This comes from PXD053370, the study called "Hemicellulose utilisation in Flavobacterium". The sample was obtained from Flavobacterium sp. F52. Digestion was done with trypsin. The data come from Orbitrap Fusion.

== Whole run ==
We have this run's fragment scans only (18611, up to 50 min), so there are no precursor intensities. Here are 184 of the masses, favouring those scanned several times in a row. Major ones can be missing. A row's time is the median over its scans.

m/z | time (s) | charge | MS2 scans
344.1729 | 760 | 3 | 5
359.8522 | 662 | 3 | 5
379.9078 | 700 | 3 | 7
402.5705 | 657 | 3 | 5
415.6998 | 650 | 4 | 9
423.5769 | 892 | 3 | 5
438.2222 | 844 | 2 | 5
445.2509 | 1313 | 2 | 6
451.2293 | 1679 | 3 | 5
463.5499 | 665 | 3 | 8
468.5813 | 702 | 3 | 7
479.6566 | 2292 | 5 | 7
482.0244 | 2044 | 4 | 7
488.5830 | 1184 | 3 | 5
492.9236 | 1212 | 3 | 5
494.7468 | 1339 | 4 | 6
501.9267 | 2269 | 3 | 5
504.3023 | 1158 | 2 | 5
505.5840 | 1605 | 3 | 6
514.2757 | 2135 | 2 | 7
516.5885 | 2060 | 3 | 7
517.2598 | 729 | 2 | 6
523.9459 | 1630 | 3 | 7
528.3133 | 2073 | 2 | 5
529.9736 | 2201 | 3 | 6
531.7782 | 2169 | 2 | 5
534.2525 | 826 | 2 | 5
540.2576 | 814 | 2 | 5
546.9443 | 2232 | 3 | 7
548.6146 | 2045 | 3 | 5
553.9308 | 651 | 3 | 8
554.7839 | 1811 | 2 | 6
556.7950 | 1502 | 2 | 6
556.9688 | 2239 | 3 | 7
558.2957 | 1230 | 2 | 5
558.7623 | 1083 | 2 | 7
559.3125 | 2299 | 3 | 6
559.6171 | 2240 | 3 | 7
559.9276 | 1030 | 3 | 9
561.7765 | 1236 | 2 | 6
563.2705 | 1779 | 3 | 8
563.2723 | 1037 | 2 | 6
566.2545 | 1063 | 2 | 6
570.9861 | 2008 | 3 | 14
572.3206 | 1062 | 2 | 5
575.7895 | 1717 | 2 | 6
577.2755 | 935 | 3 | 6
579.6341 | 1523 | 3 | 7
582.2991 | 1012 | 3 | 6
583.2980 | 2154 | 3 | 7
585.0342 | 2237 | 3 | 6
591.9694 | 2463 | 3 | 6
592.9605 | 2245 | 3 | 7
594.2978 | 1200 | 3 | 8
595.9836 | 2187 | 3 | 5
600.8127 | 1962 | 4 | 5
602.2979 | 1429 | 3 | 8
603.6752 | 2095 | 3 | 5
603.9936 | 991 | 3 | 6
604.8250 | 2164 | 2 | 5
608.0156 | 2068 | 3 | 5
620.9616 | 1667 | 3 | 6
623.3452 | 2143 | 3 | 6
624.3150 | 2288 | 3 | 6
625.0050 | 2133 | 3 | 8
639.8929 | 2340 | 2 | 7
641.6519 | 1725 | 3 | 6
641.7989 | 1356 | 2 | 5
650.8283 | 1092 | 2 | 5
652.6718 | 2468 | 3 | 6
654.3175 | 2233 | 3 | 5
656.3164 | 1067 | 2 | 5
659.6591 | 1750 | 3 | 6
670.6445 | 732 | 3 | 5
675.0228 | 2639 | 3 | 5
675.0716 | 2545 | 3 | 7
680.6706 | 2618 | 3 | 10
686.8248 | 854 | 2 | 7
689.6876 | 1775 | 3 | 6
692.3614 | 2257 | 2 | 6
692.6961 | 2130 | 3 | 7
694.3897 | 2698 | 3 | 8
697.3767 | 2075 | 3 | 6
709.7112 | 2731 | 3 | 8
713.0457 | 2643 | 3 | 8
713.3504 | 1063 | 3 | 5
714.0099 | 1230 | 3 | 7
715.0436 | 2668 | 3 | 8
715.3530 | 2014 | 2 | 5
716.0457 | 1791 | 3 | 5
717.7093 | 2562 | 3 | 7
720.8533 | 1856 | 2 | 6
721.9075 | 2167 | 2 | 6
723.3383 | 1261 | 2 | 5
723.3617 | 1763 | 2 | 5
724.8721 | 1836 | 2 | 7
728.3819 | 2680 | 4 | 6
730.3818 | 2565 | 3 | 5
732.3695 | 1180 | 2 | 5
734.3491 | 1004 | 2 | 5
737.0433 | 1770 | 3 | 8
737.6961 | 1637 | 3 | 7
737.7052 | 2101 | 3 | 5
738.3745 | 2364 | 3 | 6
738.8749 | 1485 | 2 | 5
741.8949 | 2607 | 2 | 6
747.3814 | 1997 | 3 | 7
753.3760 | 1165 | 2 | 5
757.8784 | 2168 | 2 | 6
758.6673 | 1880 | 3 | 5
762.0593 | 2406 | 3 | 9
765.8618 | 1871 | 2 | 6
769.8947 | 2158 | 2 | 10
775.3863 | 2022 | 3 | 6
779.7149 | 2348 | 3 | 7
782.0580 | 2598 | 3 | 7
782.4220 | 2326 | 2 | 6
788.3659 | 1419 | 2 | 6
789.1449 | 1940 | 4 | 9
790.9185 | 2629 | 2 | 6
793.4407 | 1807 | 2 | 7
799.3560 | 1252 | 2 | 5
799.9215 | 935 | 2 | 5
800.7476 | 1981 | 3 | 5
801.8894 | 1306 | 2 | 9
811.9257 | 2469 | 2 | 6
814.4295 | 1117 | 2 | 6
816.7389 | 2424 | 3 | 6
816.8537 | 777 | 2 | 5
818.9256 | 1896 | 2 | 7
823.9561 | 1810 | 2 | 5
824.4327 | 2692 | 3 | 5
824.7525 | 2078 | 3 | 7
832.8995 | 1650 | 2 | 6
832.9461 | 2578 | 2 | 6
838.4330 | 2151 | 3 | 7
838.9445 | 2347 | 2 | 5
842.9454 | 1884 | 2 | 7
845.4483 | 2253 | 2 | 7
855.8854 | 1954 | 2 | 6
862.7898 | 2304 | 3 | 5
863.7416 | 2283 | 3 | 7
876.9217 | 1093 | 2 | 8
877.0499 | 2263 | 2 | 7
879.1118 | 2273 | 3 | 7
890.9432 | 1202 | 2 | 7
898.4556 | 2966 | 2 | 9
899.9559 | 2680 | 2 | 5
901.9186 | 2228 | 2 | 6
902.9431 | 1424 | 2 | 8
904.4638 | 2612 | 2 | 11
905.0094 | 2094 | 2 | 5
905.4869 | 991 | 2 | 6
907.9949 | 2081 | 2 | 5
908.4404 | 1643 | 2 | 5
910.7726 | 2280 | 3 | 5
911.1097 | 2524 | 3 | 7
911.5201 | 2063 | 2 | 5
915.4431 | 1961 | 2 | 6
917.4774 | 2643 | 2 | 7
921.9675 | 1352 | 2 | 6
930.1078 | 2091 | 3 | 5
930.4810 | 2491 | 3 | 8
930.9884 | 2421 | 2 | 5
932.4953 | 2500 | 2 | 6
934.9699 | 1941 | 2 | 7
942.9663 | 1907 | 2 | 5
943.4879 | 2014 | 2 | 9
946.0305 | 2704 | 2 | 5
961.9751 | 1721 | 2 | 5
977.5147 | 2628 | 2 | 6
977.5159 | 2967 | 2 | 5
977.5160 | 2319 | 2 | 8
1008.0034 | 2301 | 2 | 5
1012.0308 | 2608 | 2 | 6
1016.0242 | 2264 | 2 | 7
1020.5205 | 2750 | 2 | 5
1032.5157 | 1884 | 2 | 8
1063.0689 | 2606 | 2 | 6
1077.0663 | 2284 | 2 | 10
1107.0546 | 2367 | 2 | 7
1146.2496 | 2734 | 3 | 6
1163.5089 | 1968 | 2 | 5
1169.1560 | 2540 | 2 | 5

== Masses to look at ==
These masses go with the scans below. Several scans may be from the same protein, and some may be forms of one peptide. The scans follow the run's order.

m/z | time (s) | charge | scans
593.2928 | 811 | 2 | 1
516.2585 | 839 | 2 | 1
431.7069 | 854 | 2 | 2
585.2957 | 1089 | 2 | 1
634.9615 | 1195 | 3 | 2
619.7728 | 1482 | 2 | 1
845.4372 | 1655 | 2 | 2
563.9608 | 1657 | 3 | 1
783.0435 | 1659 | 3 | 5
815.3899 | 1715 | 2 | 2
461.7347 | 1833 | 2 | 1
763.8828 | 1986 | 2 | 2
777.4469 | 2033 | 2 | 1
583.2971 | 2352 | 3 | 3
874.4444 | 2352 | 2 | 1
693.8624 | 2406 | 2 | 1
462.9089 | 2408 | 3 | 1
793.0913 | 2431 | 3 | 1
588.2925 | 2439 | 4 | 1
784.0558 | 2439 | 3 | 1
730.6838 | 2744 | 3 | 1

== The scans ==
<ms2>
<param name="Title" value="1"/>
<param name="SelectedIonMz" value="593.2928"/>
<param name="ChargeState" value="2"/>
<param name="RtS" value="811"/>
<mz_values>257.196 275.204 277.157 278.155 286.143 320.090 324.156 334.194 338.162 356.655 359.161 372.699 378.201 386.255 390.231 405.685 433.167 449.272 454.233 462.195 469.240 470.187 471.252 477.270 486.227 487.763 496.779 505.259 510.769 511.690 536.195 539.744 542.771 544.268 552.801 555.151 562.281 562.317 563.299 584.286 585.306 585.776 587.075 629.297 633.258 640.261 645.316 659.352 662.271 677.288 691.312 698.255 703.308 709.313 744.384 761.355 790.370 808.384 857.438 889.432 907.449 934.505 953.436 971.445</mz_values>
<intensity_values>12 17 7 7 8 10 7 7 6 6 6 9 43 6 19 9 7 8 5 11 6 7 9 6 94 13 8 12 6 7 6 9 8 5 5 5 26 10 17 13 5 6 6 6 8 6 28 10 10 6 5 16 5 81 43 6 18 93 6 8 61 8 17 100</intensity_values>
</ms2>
Likeliest peptide: TLYVM[+15.9949]GDDKK
Reliability: 0.99
Protein: Putative periplasmic protein (DUF2271) (NU08_2074, A0A444VZ46, Flavobacterium anhuiense)
Interpreted peaks:
| m/z | ion |
|---|---|
| 971.445 | y8 |
| 486.227 | y8^2 |
| 808.384 | y7 |
| 709.313 | y6 |
| 907.449 | y8-CH4SO |
| 378.201 | b3 |
| 744.384 | y7-CH4SO |
| 645.316 | y6-CH4SO |
| 562.281 | y5 |
| 390.231 | y3 |
| 790.370 | y7-H2O |
| 953.436 | y8-H2O |
| 275.204 | y2 |
| 584.286 | parent-H2O^2 |
| 505.259 | y4 |
| 257.196 | y2-H2O |
| 320.090 | internal M[+15.9949]GD |
| 449.272 | a4 |
| 542.771 | y9^2 |
| 510.769 | y9-CH4SO^2 |
| 477.270 | b4 |
| 544.268 | y5-H2O |

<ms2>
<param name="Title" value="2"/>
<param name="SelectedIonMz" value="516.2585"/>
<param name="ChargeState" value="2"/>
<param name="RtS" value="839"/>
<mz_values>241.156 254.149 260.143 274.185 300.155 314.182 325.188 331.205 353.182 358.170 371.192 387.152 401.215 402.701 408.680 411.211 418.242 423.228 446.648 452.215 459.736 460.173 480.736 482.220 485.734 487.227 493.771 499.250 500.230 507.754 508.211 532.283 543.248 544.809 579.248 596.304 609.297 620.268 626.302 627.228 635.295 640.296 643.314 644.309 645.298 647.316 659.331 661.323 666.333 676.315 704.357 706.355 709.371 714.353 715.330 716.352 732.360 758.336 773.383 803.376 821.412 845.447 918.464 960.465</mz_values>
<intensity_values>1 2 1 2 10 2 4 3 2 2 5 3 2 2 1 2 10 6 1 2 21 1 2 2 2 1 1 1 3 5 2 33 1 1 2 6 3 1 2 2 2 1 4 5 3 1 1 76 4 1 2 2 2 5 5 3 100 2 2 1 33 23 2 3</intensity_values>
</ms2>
Likeliest peptide: ADLAENSGVR
Reliability: 0.99
Protein: Proline--tRNA ligase (proS, A0A444W486, Flavobacterium anhuiense)
Interpreted peaks:
| m/z | ion |
|---|---|
| 732.360 | y7 |
| 661.323 | y6 |
| 532.283 | y5 |
| 845.447 | y8 |
| 300.155 | b3 |
| 418.242 | y4 |
| 423.228 | y8^2 |
| 507.754 | parent-NH3^2 |
| 715.330 | y7-NH3 |
| 644.309 | y6-NH3 |
| 714.353 | y7-H2O |
| 371.192 | b4 |
| 643.314 | y6-H2O |
| 500.230 | b5 |
| 331.205 | y3 |
| 960.465 | y9 |
| 482.220 | b5-H2O |
| 401.215 | y4-NH3 |
| 358.170 | y7-NH3^2 |
| 758.336 | b8 |
| 314.182 | y3-NH3 |
| 353.182 | b4-H2O |
| 480.736 | y9^2 |
| 274.185 | y2 |

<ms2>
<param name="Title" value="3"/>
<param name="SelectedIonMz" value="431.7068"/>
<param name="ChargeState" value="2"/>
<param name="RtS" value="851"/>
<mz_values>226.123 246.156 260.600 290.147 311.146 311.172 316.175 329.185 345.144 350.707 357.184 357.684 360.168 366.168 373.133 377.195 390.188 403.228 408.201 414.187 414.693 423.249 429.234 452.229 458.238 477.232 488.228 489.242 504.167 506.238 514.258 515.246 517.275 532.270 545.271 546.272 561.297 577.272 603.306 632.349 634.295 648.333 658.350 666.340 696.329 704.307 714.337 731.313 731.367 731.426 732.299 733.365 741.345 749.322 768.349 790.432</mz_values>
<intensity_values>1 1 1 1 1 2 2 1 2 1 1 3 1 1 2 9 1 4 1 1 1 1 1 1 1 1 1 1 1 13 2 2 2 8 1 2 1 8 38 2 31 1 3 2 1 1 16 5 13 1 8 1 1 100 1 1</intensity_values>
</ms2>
Likeliest peptide: MQAELDR
Reliability: 0.99
Protein: Proline--tRNA ligase (proS, A0A444W486, Flavobacterium anhuiense)
Interpreted peaks:
| m/z | ion |
|---|---|
| 603.306 | y5 |
| 714.337 | y6-NH3 |
| 731.367 | y6 |
| 532.270 | y4 |
| 403.228 | y3 |
| 514.258 | y4-H2O |
| 515.246 | y4-NH3 |
| 357.184 | y6-H2O^2 |
| 290.147 | y2 |

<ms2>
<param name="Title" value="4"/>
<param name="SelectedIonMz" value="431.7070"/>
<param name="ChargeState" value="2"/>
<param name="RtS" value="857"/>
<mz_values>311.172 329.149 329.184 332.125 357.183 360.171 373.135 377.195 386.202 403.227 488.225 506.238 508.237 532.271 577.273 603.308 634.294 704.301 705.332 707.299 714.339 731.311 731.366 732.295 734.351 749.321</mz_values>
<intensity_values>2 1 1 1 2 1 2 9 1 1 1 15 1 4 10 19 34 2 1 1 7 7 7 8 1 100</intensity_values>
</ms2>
The same precursor as scan 3 and at about the same time. Shared peaks include that scan's y3, y4, y5 and y6.
Likeliest peptide: MQAELDR
Reliability: 0.99
Protein: Proline--tRNA ligase (proS, A0A444W486, Flavobacterium anhuiense)
Interpreted peaks:
| m/z | ion |
|---|---|
| 603.308 | y5 |
| 714.339 | y6-NH3 |
| 731.366 | y6 |
| 532.271 | y4 |
| 357.183 | y6-H2O^2 |
| 403.227 | y3 |
| 386.202 | y3-NH3 |

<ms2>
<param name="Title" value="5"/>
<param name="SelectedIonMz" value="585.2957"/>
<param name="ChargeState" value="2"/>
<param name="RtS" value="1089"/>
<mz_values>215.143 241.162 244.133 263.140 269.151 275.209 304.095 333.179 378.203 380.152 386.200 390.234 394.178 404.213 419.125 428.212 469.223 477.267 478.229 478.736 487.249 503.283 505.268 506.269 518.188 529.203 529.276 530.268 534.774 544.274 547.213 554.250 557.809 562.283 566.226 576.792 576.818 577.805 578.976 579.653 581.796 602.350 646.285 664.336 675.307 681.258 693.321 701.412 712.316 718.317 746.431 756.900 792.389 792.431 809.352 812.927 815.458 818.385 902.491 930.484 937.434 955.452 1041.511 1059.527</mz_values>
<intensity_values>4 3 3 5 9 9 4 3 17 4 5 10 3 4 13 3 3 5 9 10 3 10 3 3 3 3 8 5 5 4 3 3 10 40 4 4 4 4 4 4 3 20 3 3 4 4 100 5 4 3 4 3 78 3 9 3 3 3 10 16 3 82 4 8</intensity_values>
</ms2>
Relative to scan 1, this peptide measures about 15.99 Da lighter. The peaks in common include that scan's b3, b4, y2, y3, y4 and y5. Shifted by that mass, divided by the ion's charge: scan 1's y6 to 693.321, y7 to 792.389, y8 to 955.452, y8^2 to 478.229, y9^2 to 534.774.
Likeliest peptide: TLYVMGDDKK
Reliability: 0.99
Protein: Putative periplasmic protein (DUF2271) (NU08_2074, A0A444VZ46, Flavobacterium anhuiense)
Interpreted peaks:
| m/z | ion |
|---|---|
| 693.321 | y6 |
| 955.452 | y8 |
| 792.389 | y7 |
| 562.283 | y5 |
| 378.203 | b3 |
| 419.125 | internal MGDD |
| 390.234 | y3 |
| 275.209 | y2 |
| 478.229 | y8^2 |
| 477.267 | b4 |
| 534.774 | y9^2 |
| 263.140 | internal YV |
| 544.274 | y5-H2O |
| 675.307 | y6-H2O |
| 576.792 | parent-NH3^2 |
| 215.143 | b2 |
| 304.095 | internal MGD |
| 487.249 | y4-H2O |
| 937.434 | y8-H2O |
| 394.178 | internal YVM |
| 505.268 | y4 |
| 469.223 | y8-H2O^2 |

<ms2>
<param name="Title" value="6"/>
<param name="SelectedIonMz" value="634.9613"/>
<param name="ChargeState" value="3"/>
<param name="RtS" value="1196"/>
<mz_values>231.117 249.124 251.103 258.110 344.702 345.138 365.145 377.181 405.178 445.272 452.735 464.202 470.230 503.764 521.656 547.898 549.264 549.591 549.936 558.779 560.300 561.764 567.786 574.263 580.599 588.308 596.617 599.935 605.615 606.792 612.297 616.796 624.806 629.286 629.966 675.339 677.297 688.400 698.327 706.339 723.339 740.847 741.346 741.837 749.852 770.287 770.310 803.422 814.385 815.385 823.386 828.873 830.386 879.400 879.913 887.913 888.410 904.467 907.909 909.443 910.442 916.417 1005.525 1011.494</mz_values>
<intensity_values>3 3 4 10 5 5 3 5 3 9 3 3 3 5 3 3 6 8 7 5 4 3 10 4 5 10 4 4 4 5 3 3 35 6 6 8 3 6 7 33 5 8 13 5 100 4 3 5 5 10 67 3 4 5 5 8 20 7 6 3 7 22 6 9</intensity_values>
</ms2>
Likeliest peptide: AGEFSYNETTDKDINAK
Reliability: 0.99
Interpreted peaks:
| m/z | ion |
|---|---|
| 749.852 | y13^2 |
| 823.386 | y14^2 |
| 624.806 | y11^2 |
| 706.339 | y12^2 |
| 916.417 | y16^2 |
| 741.346 | y13-NH3^2 |
| 258.110 | b3 |
| 567.786 | y10^2 |
| 445.272 | y4 |
| 887.913 | y15^2 |
| 740.847 | y13-H2O^2 |
| 904.467 | y8 |
| 688.400 | y6 |
| 629.286 | parent-NH3^3 |
| 1005.525 | y9 |
| 907.909 | y16-NH3^2 |
| 549.264 | y14^3 |
| 879.400 | y15-NH3^2 |
| 345.138 | internal NET |
| 344.702 | y6^2 |
| 803.422 | y7 |
| 377.181 | a4 |
| 814.385 | y14-H2O^2 |
| 558.779 | y10-H2O^2 |
| 560.300 | y5 |
| 251.103 | internal SY |
| 365.145 | internal SYN |
| 452.735 | y8^2 |
| 405.178 | b4 |

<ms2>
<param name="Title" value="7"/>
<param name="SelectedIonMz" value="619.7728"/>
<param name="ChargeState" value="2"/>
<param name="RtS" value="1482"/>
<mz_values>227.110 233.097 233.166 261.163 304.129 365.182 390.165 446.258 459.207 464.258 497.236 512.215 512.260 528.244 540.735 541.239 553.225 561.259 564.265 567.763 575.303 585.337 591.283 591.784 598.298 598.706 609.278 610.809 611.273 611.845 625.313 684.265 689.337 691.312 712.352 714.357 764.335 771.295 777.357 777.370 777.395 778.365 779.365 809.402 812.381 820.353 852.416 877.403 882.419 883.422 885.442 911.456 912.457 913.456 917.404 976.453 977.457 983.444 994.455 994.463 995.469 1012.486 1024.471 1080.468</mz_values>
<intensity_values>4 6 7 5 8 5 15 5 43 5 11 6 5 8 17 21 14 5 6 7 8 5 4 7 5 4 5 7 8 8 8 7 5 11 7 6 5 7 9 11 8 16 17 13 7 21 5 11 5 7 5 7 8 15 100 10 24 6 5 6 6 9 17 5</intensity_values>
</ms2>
Likeliest peptide: ASYPEYYMSK
Reliability: 0.99
Protein: Phosphomannomutase (NU08_2765, A0A444VX39, Flavobacterium anhuiense)
Interpreted peaks:
| m/z | ion |
|---|---|
| 917.404 | y7 |
| 459.207 | y7^2 |
| 541.239 | y8^2 M+1 |
| 820.353 | y6 |
| 540.735 | y8^2 |
| 390.165 | internal YPE |
| 553.225 | internal YPEY |
| 691.312 | y5 |
| 528.244 | y4 |
| 304.129 | b3-H2O |
| 771.295 | internal PEYYMS |
| 684.265 | internal PEYYM |
| 365.182 | y3 |
| 1080.468 | y8 |

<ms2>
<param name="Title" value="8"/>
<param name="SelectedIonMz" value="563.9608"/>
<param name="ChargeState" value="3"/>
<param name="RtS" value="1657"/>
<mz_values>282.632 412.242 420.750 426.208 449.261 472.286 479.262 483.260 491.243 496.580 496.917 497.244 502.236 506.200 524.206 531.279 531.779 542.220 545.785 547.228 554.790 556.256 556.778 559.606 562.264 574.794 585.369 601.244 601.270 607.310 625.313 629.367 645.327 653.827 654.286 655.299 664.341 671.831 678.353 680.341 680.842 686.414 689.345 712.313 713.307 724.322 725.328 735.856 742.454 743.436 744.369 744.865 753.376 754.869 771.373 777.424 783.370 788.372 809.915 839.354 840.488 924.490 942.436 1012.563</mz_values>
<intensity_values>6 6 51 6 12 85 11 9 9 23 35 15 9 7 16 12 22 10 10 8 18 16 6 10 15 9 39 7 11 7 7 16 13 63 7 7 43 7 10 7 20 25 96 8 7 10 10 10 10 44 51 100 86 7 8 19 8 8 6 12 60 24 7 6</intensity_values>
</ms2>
Likeliest peptide: ALQAGTSHFLGQNFAK
Reliability: 0.99
Protein: Proline--tRNA ligase (proS, A0A444W486, Flavobacterium anhuiense)
Interpreted peaks:
| m/z | ion |
|---|---|
| 744.865 | y14-NH3^2 |
| 689.345 | y13^2 |
| 753.376 | y14^2 |
| 653.827 | y12^2 |
| 744.369 | y14-H2O^2 |
| 664.341 | y6 |
| 924.490 | y8 |
| 680.842 | y13-NH3^2 |
| 777.424 | y7 |
| 531.279 | y9^2 |
| 479.262 | y4 |
| 574.794 | y10^2 |
| 625.313 | y11^2 |
| 607.310 | y5 |
| 680.341 | y13-H2O^2 |
| 809.915 | y15^2 |

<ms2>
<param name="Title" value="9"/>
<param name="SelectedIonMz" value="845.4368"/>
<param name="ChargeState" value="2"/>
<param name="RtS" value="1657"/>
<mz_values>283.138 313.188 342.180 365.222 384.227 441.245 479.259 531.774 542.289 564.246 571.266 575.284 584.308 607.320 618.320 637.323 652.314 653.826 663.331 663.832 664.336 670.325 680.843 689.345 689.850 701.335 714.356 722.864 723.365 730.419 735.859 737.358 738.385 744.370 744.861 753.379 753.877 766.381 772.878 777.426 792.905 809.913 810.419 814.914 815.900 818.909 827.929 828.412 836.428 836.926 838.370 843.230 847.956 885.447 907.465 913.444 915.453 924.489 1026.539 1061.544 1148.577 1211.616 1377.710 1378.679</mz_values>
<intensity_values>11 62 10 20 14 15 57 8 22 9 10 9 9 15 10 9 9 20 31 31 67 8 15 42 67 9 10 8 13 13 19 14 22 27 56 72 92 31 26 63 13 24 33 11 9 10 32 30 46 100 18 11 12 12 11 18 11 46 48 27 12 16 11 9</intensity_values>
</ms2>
The same neutral mass as scan 8, at another charge and at about the same time. The peaks in common include scan 8's y5, y6, y7, y8, y12^2, y13^2, y14^2 and y15^2.
Likeliest peptide: ALQAGTSHFLGQNFAK
Reliability: 0.99
Protein: Proline--tRNA ligase (proS, A0A444W486, Flavobacterium anhuiense)
Interpreted peaks:
| m/z | ion |
|---|---|
| 836.926 | parent-NH3^2 |
| 753.877 | y14^2 M+1 |
| 753.379 | y14^2 |
| 689.850 | y13^2 M+1 |
| 664.336 | y6 |
| 777.426 | y7 |
| 313.188 | b3 |
| 479.259 | y4 |
| 744.861 | y14-NH3^2 |
| 1026.539 | b10 |
| 924.489 | y8 |
| 836.428 | parent-H2O^2 |
| 689.345 | y13^2 |
| 810.419 | y15^2 M+1 |
| 663.832 | b13^2 M+1 |
| 766.381 | b8 |
| 663.331 | b13^2 |
| 744.370 | y14-H2O^2 |
| 1061.544 | y9 |
| 809.913 | y15^2 |
| 738.385 | a8 |
| 542.289 | b6 |
| 653.826 | y12^2 |
| 365.222 | y3 |
| 913.444 | b9 |
| 1211.616 | b12 |
| 441.245 | b5 |
| 680.843 | y13-NH3^2 |
| 607.320 | y5 |
| 384.227 | b4 |
| 1148.577 | y10 |
| 907.465 | y8-NH3 |
| 1377.710 | y13 |

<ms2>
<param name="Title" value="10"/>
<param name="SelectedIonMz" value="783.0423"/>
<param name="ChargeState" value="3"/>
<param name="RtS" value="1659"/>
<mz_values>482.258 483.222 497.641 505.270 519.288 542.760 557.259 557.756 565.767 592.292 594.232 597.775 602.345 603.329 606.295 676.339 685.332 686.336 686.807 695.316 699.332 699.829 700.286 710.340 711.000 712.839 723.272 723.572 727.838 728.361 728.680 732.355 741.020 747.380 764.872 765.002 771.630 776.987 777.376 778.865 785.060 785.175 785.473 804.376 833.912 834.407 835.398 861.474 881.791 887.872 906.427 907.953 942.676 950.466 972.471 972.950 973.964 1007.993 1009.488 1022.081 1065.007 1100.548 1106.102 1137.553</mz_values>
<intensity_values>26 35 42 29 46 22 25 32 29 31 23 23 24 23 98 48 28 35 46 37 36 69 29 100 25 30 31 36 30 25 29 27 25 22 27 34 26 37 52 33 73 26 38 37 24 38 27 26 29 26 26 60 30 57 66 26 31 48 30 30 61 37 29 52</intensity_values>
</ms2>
Likeliest peptide: FANAEGKQEHVWGTSWGVSTR
Reliability: 0.90
Protein: Proline--tRNA ligase (proS, A0A444W486, Flavobacterium anhuiense)
Interpreted peaks:
| m/z | ion |
|---|---|
| 710.340 | y19^3 |
| 606.295 | b11^2 |
| 972.471 | y17^2 |
| 1065.007 | y19^2 |
| 907.953 | y16^2 |
| 950.466 | y9 |
| 777.376 | parent-NH3^3 |
| 1007.993 | y18^2 |
| 519.288 | y5 |
| 1100.548 | y20^2 |
| 699.332 | b12^2 |
| 727.838 | b13^2 |
| 906.427 | b16-NH3^2 |
| 597.775 | b11-NH3^2 |

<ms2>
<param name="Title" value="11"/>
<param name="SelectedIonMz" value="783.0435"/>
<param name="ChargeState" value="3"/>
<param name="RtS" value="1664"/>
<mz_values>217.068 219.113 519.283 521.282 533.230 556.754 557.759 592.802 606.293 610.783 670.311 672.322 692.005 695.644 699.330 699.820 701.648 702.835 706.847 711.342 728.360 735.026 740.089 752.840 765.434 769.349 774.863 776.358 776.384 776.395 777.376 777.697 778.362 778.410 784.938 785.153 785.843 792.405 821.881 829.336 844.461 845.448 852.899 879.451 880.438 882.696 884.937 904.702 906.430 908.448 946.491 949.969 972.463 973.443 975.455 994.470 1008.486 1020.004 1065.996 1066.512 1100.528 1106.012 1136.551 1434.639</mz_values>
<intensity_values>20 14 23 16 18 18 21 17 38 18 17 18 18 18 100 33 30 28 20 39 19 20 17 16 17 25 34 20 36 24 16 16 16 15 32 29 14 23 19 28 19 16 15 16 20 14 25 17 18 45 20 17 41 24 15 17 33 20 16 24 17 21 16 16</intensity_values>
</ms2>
The same precursor as scan 10 and at about the same time. The peaks in common include scan 10's b11^2, b12^2, y5, y17^2 and y20^2.
Likeliest peptide: FANAEGKQEHVWGTSWGVSTR
Reliability: 0.99
Protein: Proline--tRNA ligase (proS, A0A444W486, Flavobacterium anhuiense)
Interpreted peaks:
| m/z | ion |
|---|---|
| 699.330 | b12^2 |
| 972.463 | y17^2 |
| 606.293 | b11^2 |
| 769.349 | b14-H2O^2 |
| 519.283 | y5 |
| 792.405 | y7 |
| 821.881 | b15^2 |
| 533.230 | b5 |
| 556.754 | b10^2 |
| 1100.528 | y20^2 |
| 1136.551 | y10 |
| 777.376 | parent-NH3^3 |
| 778.362 | b14^2 |
| 879.451 | y15^2 |
| 975.455 | b9 |
| 219.113 | b2 |

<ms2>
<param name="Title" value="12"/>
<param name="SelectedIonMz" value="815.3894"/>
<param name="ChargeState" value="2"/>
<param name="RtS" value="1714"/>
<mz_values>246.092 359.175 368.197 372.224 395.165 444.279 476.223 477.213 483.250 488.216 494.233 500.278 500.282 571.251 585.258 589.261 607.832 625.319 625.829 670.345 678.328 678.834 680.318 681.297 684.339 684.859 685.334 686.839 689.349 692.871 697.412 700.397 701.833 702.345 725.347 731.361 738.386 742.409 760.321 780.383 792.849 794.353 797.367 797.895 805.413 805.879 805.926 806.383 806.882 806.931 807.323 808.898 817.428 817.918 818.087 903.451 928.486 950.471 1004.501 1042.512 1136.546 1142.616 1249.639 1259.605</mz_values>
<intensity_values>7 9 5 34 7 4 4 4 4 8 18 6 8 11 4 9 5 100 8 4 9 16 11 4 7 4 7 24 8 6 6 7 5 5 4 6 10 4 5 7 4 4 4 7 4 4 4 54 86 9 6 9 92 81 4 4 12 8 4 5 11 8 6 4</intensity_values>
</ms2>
Likeliest peptide: QEHVWGTSWGVSTR
Reliability: 0.90
Protein: Proline--tRNA ligase (proS, A0A444W486, Flavobacterium anhuiense)
Interpreted peaks:
| m/z | ion |
|---|---|
| 806.882 | parent-NH3^2 |
| 806.383 | parent-H2O^2 |
| 686.839 | y12^2 |
| 494.233 | b4 |
| 680.318 | b5 |
| 1136.546 | y10 |
| 678.328 | y12-NH3^2 |
| 950.471 | y9 |
| 395.165 | b3 |
| 476.223 | b4-H2O |
| 477.213 | b4-NH3 |
Probably co-isolated: MNIETINNSIQPQK, charge 2, m/z 815.42; its peaks: b2 246.092, b3 359.175, y3 372.224, b4 488.216, y4 500.282, b5 589.261, y6 700.397, b6 702.345, y8 928.486, y10 1142.616

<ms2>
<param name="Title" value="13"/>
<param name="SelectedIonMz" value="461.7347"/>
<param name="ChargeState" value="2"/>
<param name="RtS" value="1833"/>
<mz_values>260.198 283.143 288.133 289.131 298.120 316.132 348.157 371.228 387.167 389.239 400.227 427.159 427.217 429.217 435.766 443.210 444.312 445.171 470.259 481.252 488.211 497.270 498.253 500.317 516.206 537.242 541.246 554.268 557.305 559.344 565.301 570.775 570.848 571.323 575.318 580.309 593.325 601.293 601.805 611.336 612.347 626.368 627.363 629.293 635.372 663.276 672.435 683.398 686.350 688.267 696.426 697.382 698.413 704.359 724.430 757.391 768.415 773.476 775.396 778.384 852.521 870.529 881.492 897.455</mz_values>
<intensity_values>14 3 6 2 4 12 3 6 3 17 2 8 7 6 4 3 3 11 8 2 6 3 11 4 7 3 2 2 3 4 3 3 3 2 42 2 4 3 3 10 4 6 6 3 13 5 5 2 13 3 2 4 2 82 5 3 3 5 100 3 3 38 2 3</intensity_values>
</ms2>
Likeliest peptide: FAEWELK
Reliability: 0.99
Protein: Proline--tRNA ligase (proS, A0A444W486, Flavobacterium anhuiense)
Interpreted peaks:
| m/z | ion |
|---|---|
| 775.396 | y6 |
| 704.359 | y5 |
| 575.318 | y4 |
| 389.239 | y3 |
| 260.198 | y2 |
| 686.350 | y5-H2O |
| 316.132 | internal EW |
| 445.171 | internal EWE |
| 427.159 | internal EWE-H2O |
| 516.206 | internal AEWE |
| 288.133 | internal EW-CO |
| 371.228 | y3-H2O |
| 663.276 | b5 |
| 298.120 | internal EW-H2O |
| 387.167 | internal AEW |
| 348.157 | b3 |
| 557.305 | y4-H2O |
| 757.391 | y6-H2O |

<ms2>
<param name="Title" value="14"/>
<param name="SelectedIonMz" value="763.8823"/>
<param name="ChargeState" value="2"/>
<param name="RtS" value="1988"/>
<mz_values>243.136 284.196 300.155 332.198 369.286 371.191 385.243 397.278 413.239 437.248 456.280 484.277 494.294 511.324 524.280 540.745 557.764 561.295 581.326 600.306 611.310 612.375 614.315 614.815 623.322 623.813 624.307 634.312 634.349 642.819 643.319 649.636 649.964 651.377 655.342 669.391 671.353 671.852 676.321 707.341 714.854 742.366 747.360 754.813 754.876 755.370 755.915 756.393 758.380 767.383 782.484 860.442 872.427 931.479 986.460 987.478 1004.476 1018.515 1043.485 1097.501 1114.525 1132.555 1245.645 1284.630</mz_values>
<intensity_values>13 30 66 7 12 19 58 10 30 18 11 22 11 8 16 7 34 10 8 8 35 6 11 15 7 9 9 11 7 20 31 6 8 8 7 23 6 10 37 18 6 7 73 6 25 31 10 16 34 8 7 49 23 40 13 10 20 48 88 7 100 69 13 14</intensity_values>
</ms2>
Likeliest peptide: IEGIAGNNFSSYVR
Reliability: 0.99
Interpreted peaks:
| m/z | ion |
|---|---|
| 1114.525 | y10 |
| 1043.485 | y9 |
| 300.155 | b3 |
| 385.243 | a4 |
| 611.310 | y5 |
| 557.764 | y10^2 |
| 758.380 | y6 |
| 755.370 | parent-NH3^2 |
| 643.319 | y12^2 M+1 |
| 413.239 | b4 |
| 754.876 | parent-H2O^2 |
| 872.427 | y7 |
| 484.277 | b5 |
| 642.819 | y12^2 |
| 371.191 | internal EGIA |
| 707.341 | y13^2 |
| 437.248 | y3 |
| 524.280 | y4 |
| 614.815 | y11^2 M+1 |
| 1284.630 | y12 |
| 243.136 | b2 |
| 986.460 | y8 |
| 634.312 | y12-NH3^2 |
| 614.315 | y11^2 |
| 456.280 | a5 |
| 655.342 | b7 |
| 1097.501 | y10-NH3 |

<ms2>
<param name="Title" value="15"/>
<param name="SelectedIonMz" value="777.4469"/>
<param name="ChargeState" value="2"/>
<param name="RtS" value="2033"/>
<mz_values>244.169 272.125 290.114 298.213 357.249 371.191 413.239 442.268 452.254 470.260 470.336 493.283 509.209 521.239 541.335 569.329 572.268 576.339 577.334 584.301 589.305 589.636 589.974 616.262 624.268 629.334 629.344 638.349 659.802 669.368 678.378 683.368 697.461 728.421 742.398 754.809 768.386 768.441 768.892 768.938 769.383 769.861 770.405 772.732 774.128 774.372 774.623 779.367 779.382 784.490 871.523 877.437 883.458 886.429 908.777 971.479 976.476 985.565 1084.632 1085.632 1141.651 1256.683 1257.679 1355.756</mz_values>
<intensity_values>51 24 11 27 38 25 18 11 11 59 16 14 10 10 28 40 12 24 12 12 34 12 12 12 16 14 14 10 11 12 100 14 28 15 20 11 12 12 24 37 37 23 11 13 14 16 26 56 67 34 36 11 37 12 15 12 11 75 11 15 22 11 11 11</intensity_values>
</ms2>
Likeliest peptide: VVVDGVNSSGGIIIPK
Reliability: 0.99
Protein: Phosphomannomutase (NU08_2765, A0A444VX39, Flavobacterium anhuiense)
Interpreted peaks:
| m/z | ion |
|---|---|
| 678.378 | y14^2 |
| 985.565 | y10 |
| 470.260 | b5 |
| 244.169 | y2 |
| 569.329 | b6 |
| 357.249 | y3 |
| 768.938 | parent-NH3^2 |
| 871.523 | y9 |
| 784.490 | y8 |
| 697.461 | y7 |
| 541.335 | a6 |
| 298.213 | b3 |
| 371.191 | internal VVDG |
| 272.125 | internal VDG |
| 1141.651 | y12 |
| 413.239 | b4 |
| 470.336 | y4 |
| 683.368 | b7 |
| 493.283 | y10^2 |
| 768.441 | parent-H2O^2 |
| 971.479 | b11 |
| 669.368 | y14-H2O^2 |
| 1257.679 | y13 M+1 |
| 452.254 | b5-H2O |
| 1084.632 | y11 |
| 442.268 | a5 |
| 1256.683 | y13 |
| 770.405 | b8 |
| 1355.756 | y14 |

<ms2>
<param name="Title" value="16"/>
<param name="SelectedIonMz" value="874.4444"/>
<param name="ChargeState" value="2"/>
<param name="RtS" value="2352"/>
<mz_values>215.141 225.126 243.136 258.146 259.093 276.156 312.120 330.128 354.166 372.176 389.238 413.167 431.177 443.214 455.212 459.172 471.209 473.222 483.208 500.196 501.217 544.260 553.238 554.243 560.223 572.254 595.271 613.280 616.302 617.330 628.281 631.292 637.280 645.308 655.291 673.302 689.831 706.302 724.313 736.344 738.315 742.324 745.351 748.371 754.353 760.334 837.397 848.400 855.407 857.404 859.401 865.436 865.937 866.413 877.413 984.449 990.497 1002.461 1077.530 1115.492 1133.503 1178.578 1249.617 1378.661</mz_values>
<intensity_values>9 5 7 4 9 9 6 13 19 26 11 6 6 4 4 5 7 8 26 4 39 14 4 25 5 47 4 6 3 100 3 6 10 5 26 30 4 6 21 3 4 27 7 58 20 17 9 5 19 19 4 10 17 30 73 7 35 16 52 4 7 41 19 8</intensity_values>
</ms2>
Likeliest peptide: ETGHQNAYFPLFVPK
Reliability: 0.45
Protein: Proline--tRNA ligase (proS, A0A444W486, Flavobacterium anhuiense), if the peptide is right
Interpreted peaks:
| m/z | ion |
|---|---|
| 865.937 | parent-NH3^2 |
| 865.436 | parent-H2O^2 |
| 738.315 | b7 |
| 553.238 | b5 |
Probably co-isolated: EIEEATSLEMPMLEK, charge 2, m/z 875.42; its peaks: b2 243.136, y2 276.156, b3 372.176, y3 389.238, b4 501.217, b5 572.254, y5 617.330, b6 673.302, y6 748.371, b7 760.334, y7 877.413, y8 990.497, b9 1002.461, y9 1077.530, b10 1133.503, y10 1178.578, y11 1249.617, y12 1378.661

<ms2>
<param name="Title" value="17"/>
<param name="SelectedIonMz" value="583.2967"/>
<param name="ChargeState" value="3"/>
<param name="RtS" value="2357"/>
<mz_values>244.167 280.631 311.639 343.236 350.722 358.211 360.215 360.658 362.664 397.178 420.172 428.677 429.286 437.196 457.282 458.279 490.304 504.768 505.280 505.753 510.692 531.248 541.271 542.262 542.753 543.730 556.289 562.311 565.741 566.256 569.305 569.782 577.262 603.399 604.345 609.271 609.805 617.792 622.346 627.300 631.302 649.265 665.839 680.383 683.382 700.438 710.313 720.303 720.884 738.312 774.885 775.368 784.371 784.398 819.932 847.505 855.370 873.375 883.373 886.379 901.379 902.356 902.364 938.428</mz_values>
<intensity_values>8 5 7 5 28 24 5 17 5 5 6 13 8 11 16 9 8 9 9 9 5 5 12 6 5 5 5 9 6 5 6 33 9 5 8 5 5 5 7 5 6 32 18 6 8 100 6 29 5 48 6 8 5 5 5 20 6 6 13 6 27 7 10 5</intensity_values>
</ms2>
Likeliest peptide: ETGHQNAYFPLFVPK
Reliability: 0.90
Protein: Proline--tRNA ligase (proS, A0A444W486, Flavobacterium anhuiense)
Interpreted peaks:
| m/z | ion |
|---|---|
| 700.438 | y6 |
| 738.312 | b7 |
| 649.265 | b6-H2O |
| 720.303 | b7-H2O |
| 350.722 | y6^2 |
| 901.379 | b8 |
| 358.211 | internal FPL |
| 847.505 | y7 |
| 360.658 | b7-H2O^2 |
| 457.282 | internal PLFV |
| 883.373 | b8-H2O |
| 505.280 | internal FPLF |
| 490.304 | y4 |
| 244.167 | y2 |
| 343.236 | y3 |

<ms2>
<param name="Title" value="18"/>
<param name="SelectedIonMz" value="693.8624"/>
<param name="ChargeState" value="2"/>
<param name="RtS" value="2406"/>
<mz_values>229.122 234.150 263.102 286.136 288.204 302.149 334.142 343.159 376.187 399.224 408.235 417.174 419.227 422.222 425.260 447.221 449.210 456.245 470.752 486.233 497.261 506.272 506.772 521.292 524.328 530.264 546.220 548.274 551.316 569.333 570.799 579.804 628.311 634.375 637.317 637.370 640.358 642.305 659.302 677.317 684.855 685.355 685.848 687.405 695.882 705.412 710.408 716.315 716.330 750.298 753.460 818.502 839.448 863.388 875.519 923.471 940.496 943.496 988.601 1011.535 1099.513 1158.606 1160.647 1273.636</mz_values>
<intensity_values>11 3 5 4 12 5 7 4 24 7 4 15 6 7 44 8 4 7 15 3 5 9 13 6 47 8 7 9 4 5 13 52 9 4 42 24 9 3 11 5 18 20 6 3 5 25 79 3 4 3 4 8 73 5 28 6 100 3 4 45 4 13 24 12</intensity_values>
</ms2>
Likeliest peptide: IDFATEWVHLR
Reliability: 0.99
Protein: Phosphomannomutase (NU08_2765, A0A444VX39, Flavobacterium anhuiense)
Interpreted peaks:
| m/z | ion |
|---|---|
| 940.496 | y7 |
| 710.408 | y5 |
| 839.448 | y6 |
| 579.804 | y9^2 |
| 524.328 | y4 |
| 1011.535 | y8 |
| 425.260 | y3 |
| 637.317 | y10^2 |
| 376.187 | b3 |
| 685.355 | parent-NH3^2 |
| 684.855 | parent-H2O^2 |
| 470.752 | y7^2 |
| 417.174 | internal TEW |
| 1158.606 | y9 |
| 570.799 | y9-H2O^2 |
| 1273.636 | y10 |
| 288.204 | y2 |
| 659.302 | b6-H2O |
| 229.122 | b2 |
| 548.274 | b5 |
| 628.311 | y10-H2O^2 |
| 506.272 | y8^2 |
| 447.221 | b4 |
| 530.264 | b5-H2O |
| 923.471 | y7-NH3 |
| 419.227 | a4 |
| 863.388 | b7 |
| 263.102 | internal DF |
| 677.317 | b6 |
| 497.261 | y8-H2O^2 |
| 408.235 | y3-NH3 |
| 1099.513 | b9 |
Probably co-isolated: ILNGLGIAIVSTSK, charge 2, m/z 693.42; its peaks: y4 422.222, y5 521.292, y6 634.375, y7 705.412, y9 875.519, y10 988.601

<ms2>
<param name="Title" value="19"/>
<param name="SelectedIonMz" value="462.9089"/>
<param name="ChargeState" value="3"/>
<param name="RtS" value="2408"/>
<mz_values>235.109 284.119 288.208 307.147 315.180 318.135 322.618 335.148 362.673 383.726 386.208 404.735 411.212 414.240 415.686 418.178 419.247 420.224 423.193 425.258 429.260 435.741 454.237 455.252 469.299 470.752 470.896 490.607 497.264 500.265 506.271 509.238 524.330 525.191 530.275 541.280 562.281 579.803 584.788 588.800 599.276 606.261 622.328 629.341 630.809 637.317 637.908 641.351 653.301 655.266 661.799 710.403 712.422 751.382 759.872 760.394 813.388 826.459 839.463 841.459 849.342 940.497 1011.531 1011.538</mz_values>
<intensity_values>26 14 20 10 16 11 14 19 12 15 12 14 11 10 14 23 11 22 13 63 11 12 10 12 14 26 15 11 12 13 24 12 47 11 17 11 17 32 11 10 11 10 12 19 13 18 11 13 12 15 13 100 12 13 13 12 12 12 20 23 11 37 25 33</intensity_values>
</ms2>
The same neutral mass as scan 18, in a different charge state and at about the same time. Shared peaks include that scan's y5, y6, y7, y7^2, y8, y8^2, y9^2 and y10^2.
Likeliest peptide: IDFATEWVHLR
Reliability: 0.99
Protein: Phosphomannomutase (NU08_2765, A0A444VX39, Flavobacterium anhuiense)
Interpreted peaks:
| m/z | ion |
|---|---|
| 710.403 | y5 |
| 425.258 | y3 |
| 524.330 | y4 |
| 940.497 | y7 |
| 1011.538 | y8 |
| 579.803 | y9^2 |
| 470.752 | y7^2 |
| 506.271 | y8^2 |
| 420.224 | y6^2 |
| 288.208 | y2 |
| 839.463 | y6 |
| 637.317 | y10^2 |
| 497.264 | y8-H2O^2 |

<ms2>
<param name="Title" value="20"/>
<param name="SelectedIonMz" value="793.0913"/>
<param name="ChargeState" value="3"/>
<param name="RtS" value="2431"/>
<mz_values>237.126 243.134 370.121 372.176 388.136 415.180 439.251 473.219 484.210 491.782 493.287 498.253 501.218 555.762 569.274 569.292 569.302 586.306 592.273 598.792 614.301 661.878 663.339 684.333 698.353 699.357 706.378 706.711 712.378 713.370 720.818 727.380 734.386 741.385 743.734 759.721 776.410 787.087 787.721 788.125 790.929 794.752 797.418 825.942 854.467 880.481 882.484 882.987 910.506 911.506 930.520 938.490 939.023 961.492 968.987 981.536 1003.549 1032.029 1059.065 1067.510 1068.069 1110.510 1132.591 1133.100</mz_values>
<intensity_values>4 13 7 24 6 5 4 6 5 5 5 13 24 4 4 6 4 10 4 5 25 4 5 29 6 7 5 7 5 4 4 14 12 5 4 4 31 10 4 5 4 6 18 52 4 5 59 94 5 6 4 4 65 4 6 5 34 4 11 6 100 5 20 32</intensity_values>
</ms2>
Likeliest peptide: LEEELIVRPTSEAIIWSTYK
Reliability: 0.99
Protein: Proline--tRNA ligase (proS, A0A444W486, Flavobacterium anhuiense)
Interpreted peaks:
| m/z | ion |
|---|---|
| 1068.069 | y18^2 |
| 882.987 | y15^2 M+1 |
| 939.023 | y16^2 |
| 882.484 | y15^2 |
| 825.942 | y14^2 |
| 1003.549 | y17^2 |
| 1133.100 | y19^2 M+1 |
| 776.410 | y13^2 |
| 684.333 | y5 |
| 614.301 | b5 |
| 501.218 | b4 |
| 372.176 | b3 |
| 1132.591 | y19^2 |
| 797.418 | y6 |
| 727.380 | b6 |
| 243.134 | b2 |
| 498.253 | y4 |
| 734.386 | b13^2 |
| 1059.065 | y18-H2O^2 |
| 586.306 | a5 |
| 787.087 | parent-H2O^3 |
| 370.121 | internal EEE-H2O |
| 698.353 | y12^2 |
| 388.136 | internal EEE |
| 491.782 | b8^2 |
| 415.180 | internal PTSE |
| 712.378 | y18^3 |
| 981.536 | y8 |
| 910.506 | y7 |
| 790.929 | b14^2 |
| 930.520 | y16-NH3^2 |

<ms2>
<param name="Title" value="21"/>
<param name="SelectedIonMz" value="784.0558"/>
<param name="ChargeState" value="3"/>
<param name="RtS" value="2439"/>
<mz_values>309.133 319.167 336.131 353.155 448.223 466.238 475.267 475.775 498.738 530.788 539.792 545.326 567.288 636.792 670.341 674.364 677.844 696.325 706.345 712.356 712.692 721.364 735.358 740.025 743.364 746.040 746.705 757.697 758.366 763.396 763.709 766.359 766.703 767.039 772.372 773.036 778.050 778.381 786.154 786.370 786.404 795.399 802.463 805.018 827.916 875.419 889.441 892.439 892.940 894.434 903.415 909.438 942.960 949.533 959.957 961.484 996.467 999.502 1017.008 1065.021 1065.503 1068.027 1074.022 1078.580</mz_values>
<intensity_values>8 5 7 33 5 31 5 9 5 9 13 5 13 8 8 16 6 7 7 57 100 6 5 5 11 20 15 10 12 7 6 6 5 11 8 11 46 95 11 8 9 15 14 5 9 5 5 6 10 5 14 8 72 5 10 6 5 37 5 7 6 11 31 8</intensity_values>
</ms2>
Likeliest peptide: NTHITEVNSFEEFKEVLEGK
Reliability: 0.99
Protein: a variant or close relative of Proline--tRNA ligase (proS, A0A444W486, Flavobacterium anhuiense)
Interpreted peaks:
| m/z | ion |
|---|---|
| 778.381 | y13^2 |
| 942.960 | y16^2 |
| 712.356 | y12-H2O^2 |
| 778.050 | parent-H2O^3 |
| 999.502 | y17^2 |
| 353.155 | b3 |
| 1074.022 | b18^2 |
| 466.238 | b4 |
| 746.040 | y19^3 |
| 674.364 | y6 |
| 795.399 | b7 |
| 802.463 | y7 |
| 903.415 | b15^2 |
| 539.792 | y9^2 |
| 567.288 | b5 |
| 1068.027 | y18^2 |
| 892.940 | y15^2 M+1 |
| 530.788 | y9-H2O^2 |
| 827.916 | y14^2 |
| 909.438 | b8 |
| 636.792 | b11^2 |
| 1078.580 | y9 |
| 1065.021 | b18-H2O^2 |
| 696.325 | b6 |
| 336.131 | b3-NH3 |
| 677.844 | y11^2 |
| 892.439 | y15^2 |
| 1065.503 | b18-NH3^2 |
| 721.364 | y12^2 |
| 498.738 | b9^2 |
| 545.326 | y5 |
| 996.467 | b9 |
| 475.267 | y8^2 |
| 949.533 | y8 |
| 448.223 | b4-H2O |

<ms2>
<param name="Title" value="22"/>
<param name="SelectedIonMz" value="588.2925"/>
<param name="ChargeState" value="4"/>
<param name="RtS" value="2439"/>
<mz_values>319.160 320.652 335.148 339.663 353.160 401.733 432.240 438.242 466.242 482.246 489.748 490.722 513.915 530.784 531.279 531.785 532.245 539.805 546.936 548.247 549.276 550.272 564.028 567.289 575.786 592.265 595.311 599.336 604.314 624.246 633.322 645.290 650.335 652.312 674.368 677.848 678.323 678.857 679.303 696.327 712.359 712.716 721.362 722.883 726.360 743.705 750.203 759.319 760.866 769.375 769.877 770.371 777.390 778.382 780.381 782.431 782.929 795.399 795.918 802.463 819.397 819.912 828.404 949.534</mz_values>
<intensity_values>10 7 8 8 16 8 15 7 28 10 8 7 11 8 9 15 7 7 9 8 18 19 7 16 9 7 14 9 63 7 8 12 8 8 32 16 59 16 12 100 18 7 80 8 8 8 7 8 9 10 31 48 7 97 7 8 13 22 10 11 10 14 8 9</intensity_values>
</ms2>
Same neutral mass as scan 21, in a different charge state and at about the same time. The peaks in common include scan 21's b6, b7, y6, y7, y8, y11^2, y12^2 and y13^2.
Likeliest peptide: NTHITEVNSFEEFKEVLEGK
Reliability: 0.99
Protein: a variant or close relative of Proline--tRNA ligase (proS, A0A444W486, Flavobacterium anhuiense)
Interpreted peaks:
| m/z | ion |
|---|---|
| 696.327 | b6 |
| 778.382 | y13^2 |
| 721.362 | y12^2 |
| 604.314 | y10^2 |
| 678.323 | b6-H2O |
| 770.371 | y13-NH3^2 M+1 |
| 674.368 | y6 |
| 769.877 | y13-NH3^2 |
| 466.242 | b4 |
| 795.399 | b7 |
| 549.276 | b5-H2O |
| 712.359 | y18^3 |
| 353.160 | b3 |
| 567.289 | b5 |
| 677.848 | y11^2 |
| 595.311 | y10-H2O^2 |
| 679.303 | b6-NH3 |
| 802.463 | y7 |
| 819.397 | y14-NH3^2 |
| 769.375 | y13-H2O^2 |
| 531.279 | y9-NH3^2 |
| 949.534 | y8 |
| 335.148 | b3-H2O |
| 530.784 | y9-H2O^2 |
| 401.733 | y7^2 |
| 339.663 | b6-H2O^2 |
| 438.242 | a4 |
| 777.390 | b7-H2O |

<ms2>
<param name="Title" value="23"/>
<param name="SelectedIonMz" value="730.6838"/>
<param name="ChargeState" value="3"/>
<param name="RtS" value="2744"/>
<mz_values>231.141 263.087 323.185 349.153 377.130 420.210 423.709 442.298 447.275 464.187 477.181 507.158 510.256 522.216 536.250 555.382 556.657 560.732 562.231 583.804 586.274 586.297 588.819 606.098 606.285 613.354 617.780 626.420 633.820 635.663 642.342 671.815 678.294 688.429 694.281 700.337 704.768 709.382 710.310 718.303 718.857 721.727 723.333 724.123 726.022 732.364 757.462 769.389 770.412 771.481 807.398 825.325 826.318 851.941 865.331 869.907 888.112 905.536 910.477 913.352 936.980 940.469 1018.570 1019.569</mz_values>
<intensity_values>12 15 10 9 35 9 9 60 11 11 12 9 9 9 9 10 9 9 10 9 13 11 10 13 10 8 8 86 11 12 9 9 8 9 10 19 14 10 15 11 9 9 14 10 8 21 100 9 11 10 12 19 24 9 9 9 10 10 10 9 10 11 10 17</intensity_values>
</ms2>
Likeliest peptide: MMNVYADFAENFMAIPVVK
Reliability: 0.99
Protein: Proline--tRNA ligase (proS, A0A444W486, Flavobacterium anhuiense)
Interpreted peaks:
| m/z | ion |
|---|---|
| 757.462 | y7 |
| 626.420 | y6 |
| 442.298 | y4 |
| 377.130 | b3 |
| 732.364 | y13-NH3^2 |
| 825.325 | b7 |
| 263.087 | b2 |
| 555.382 | y5 |
| 1018.570 | y9 |

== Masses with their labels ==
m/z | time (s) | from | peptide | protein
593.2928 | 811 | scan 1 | TLYVM[+15.9949]GDDKK | Putative periplasmic protein (DUF2271) (A0A444VZ46)
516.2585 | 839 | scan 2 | ADLAENSGVR | proS
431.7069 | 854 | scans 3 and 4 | MQAELDR | proS
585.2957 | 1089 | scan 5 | TLYVMGDDKK | Putative periplasmic protein (DUF2271) (A0A444VZ46)
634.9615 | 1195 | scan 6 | AGEFSYNETTDKDINAK | -
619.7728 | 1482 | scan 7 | ASYPEYYMSK | Phosphomannomutase (A0A444VX39)
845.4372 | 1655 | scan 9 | ALQAGTSHFLGQNFAK | proS
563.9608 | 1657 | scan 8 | ALQAGTSHFLGQNFAK | proS
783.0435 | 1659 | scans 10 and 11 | FANAEGKQEHVWGTSWGVSTR | proS
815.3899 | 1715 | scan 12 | QEHVWGTSWGVSTR | proS
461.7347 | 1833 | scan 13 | FAEWELK | proS
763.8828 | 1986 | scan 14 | IEGIAGNNFSSYVR | -
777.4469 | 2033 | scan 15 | VVVDGVNSSGGIIIPK | Phosphomannomutase (A0A444VX39)
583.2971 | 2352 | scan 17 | ETGHQNAYFPLFVPK | proS
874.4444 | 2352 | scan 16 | ETGHQNAYFPLFVPK (only a guess) | proS, if the peptide is right
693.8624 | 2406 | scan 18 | IDFATEWVHLR | Phosphomannomutase (A0A444VX39)
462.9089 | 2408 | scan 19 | IDFATEWVHLR | Phosphomannomutase (A0A444VX39)
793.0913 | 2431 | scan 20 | LEEELIVRPTSEAIIWSTYK | proS
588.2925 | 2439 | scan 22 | NTHITEVNSFEEFKEVLEGK | a variant or close relative of proS
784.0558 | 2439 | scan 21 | NTHITEVNSFEEFKEVLEGK | a variant or close relative of proS
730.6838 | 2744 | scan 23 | MMNVYADFAENFMAIPVVK | proS

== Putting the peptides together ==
- Scans 2, 3, 4, 8, 9, 10, 11, 12, 13, 17, 20, 21, 22 and 23: 10 peptides of Proline--tRNA ligase (proS, A0A444W486, Flavobacterium anhuiense) or of its close relatives. Scan 16 may belong here too.
- Scans 7, 15, 18 and 19: 3 peptides of Phosphomannomutase (NU08_2765, A0A444VX39, Flavobacterium anhuiense). These scans cover residues 185-200, 371-380 and 415-425 of its 462 residues.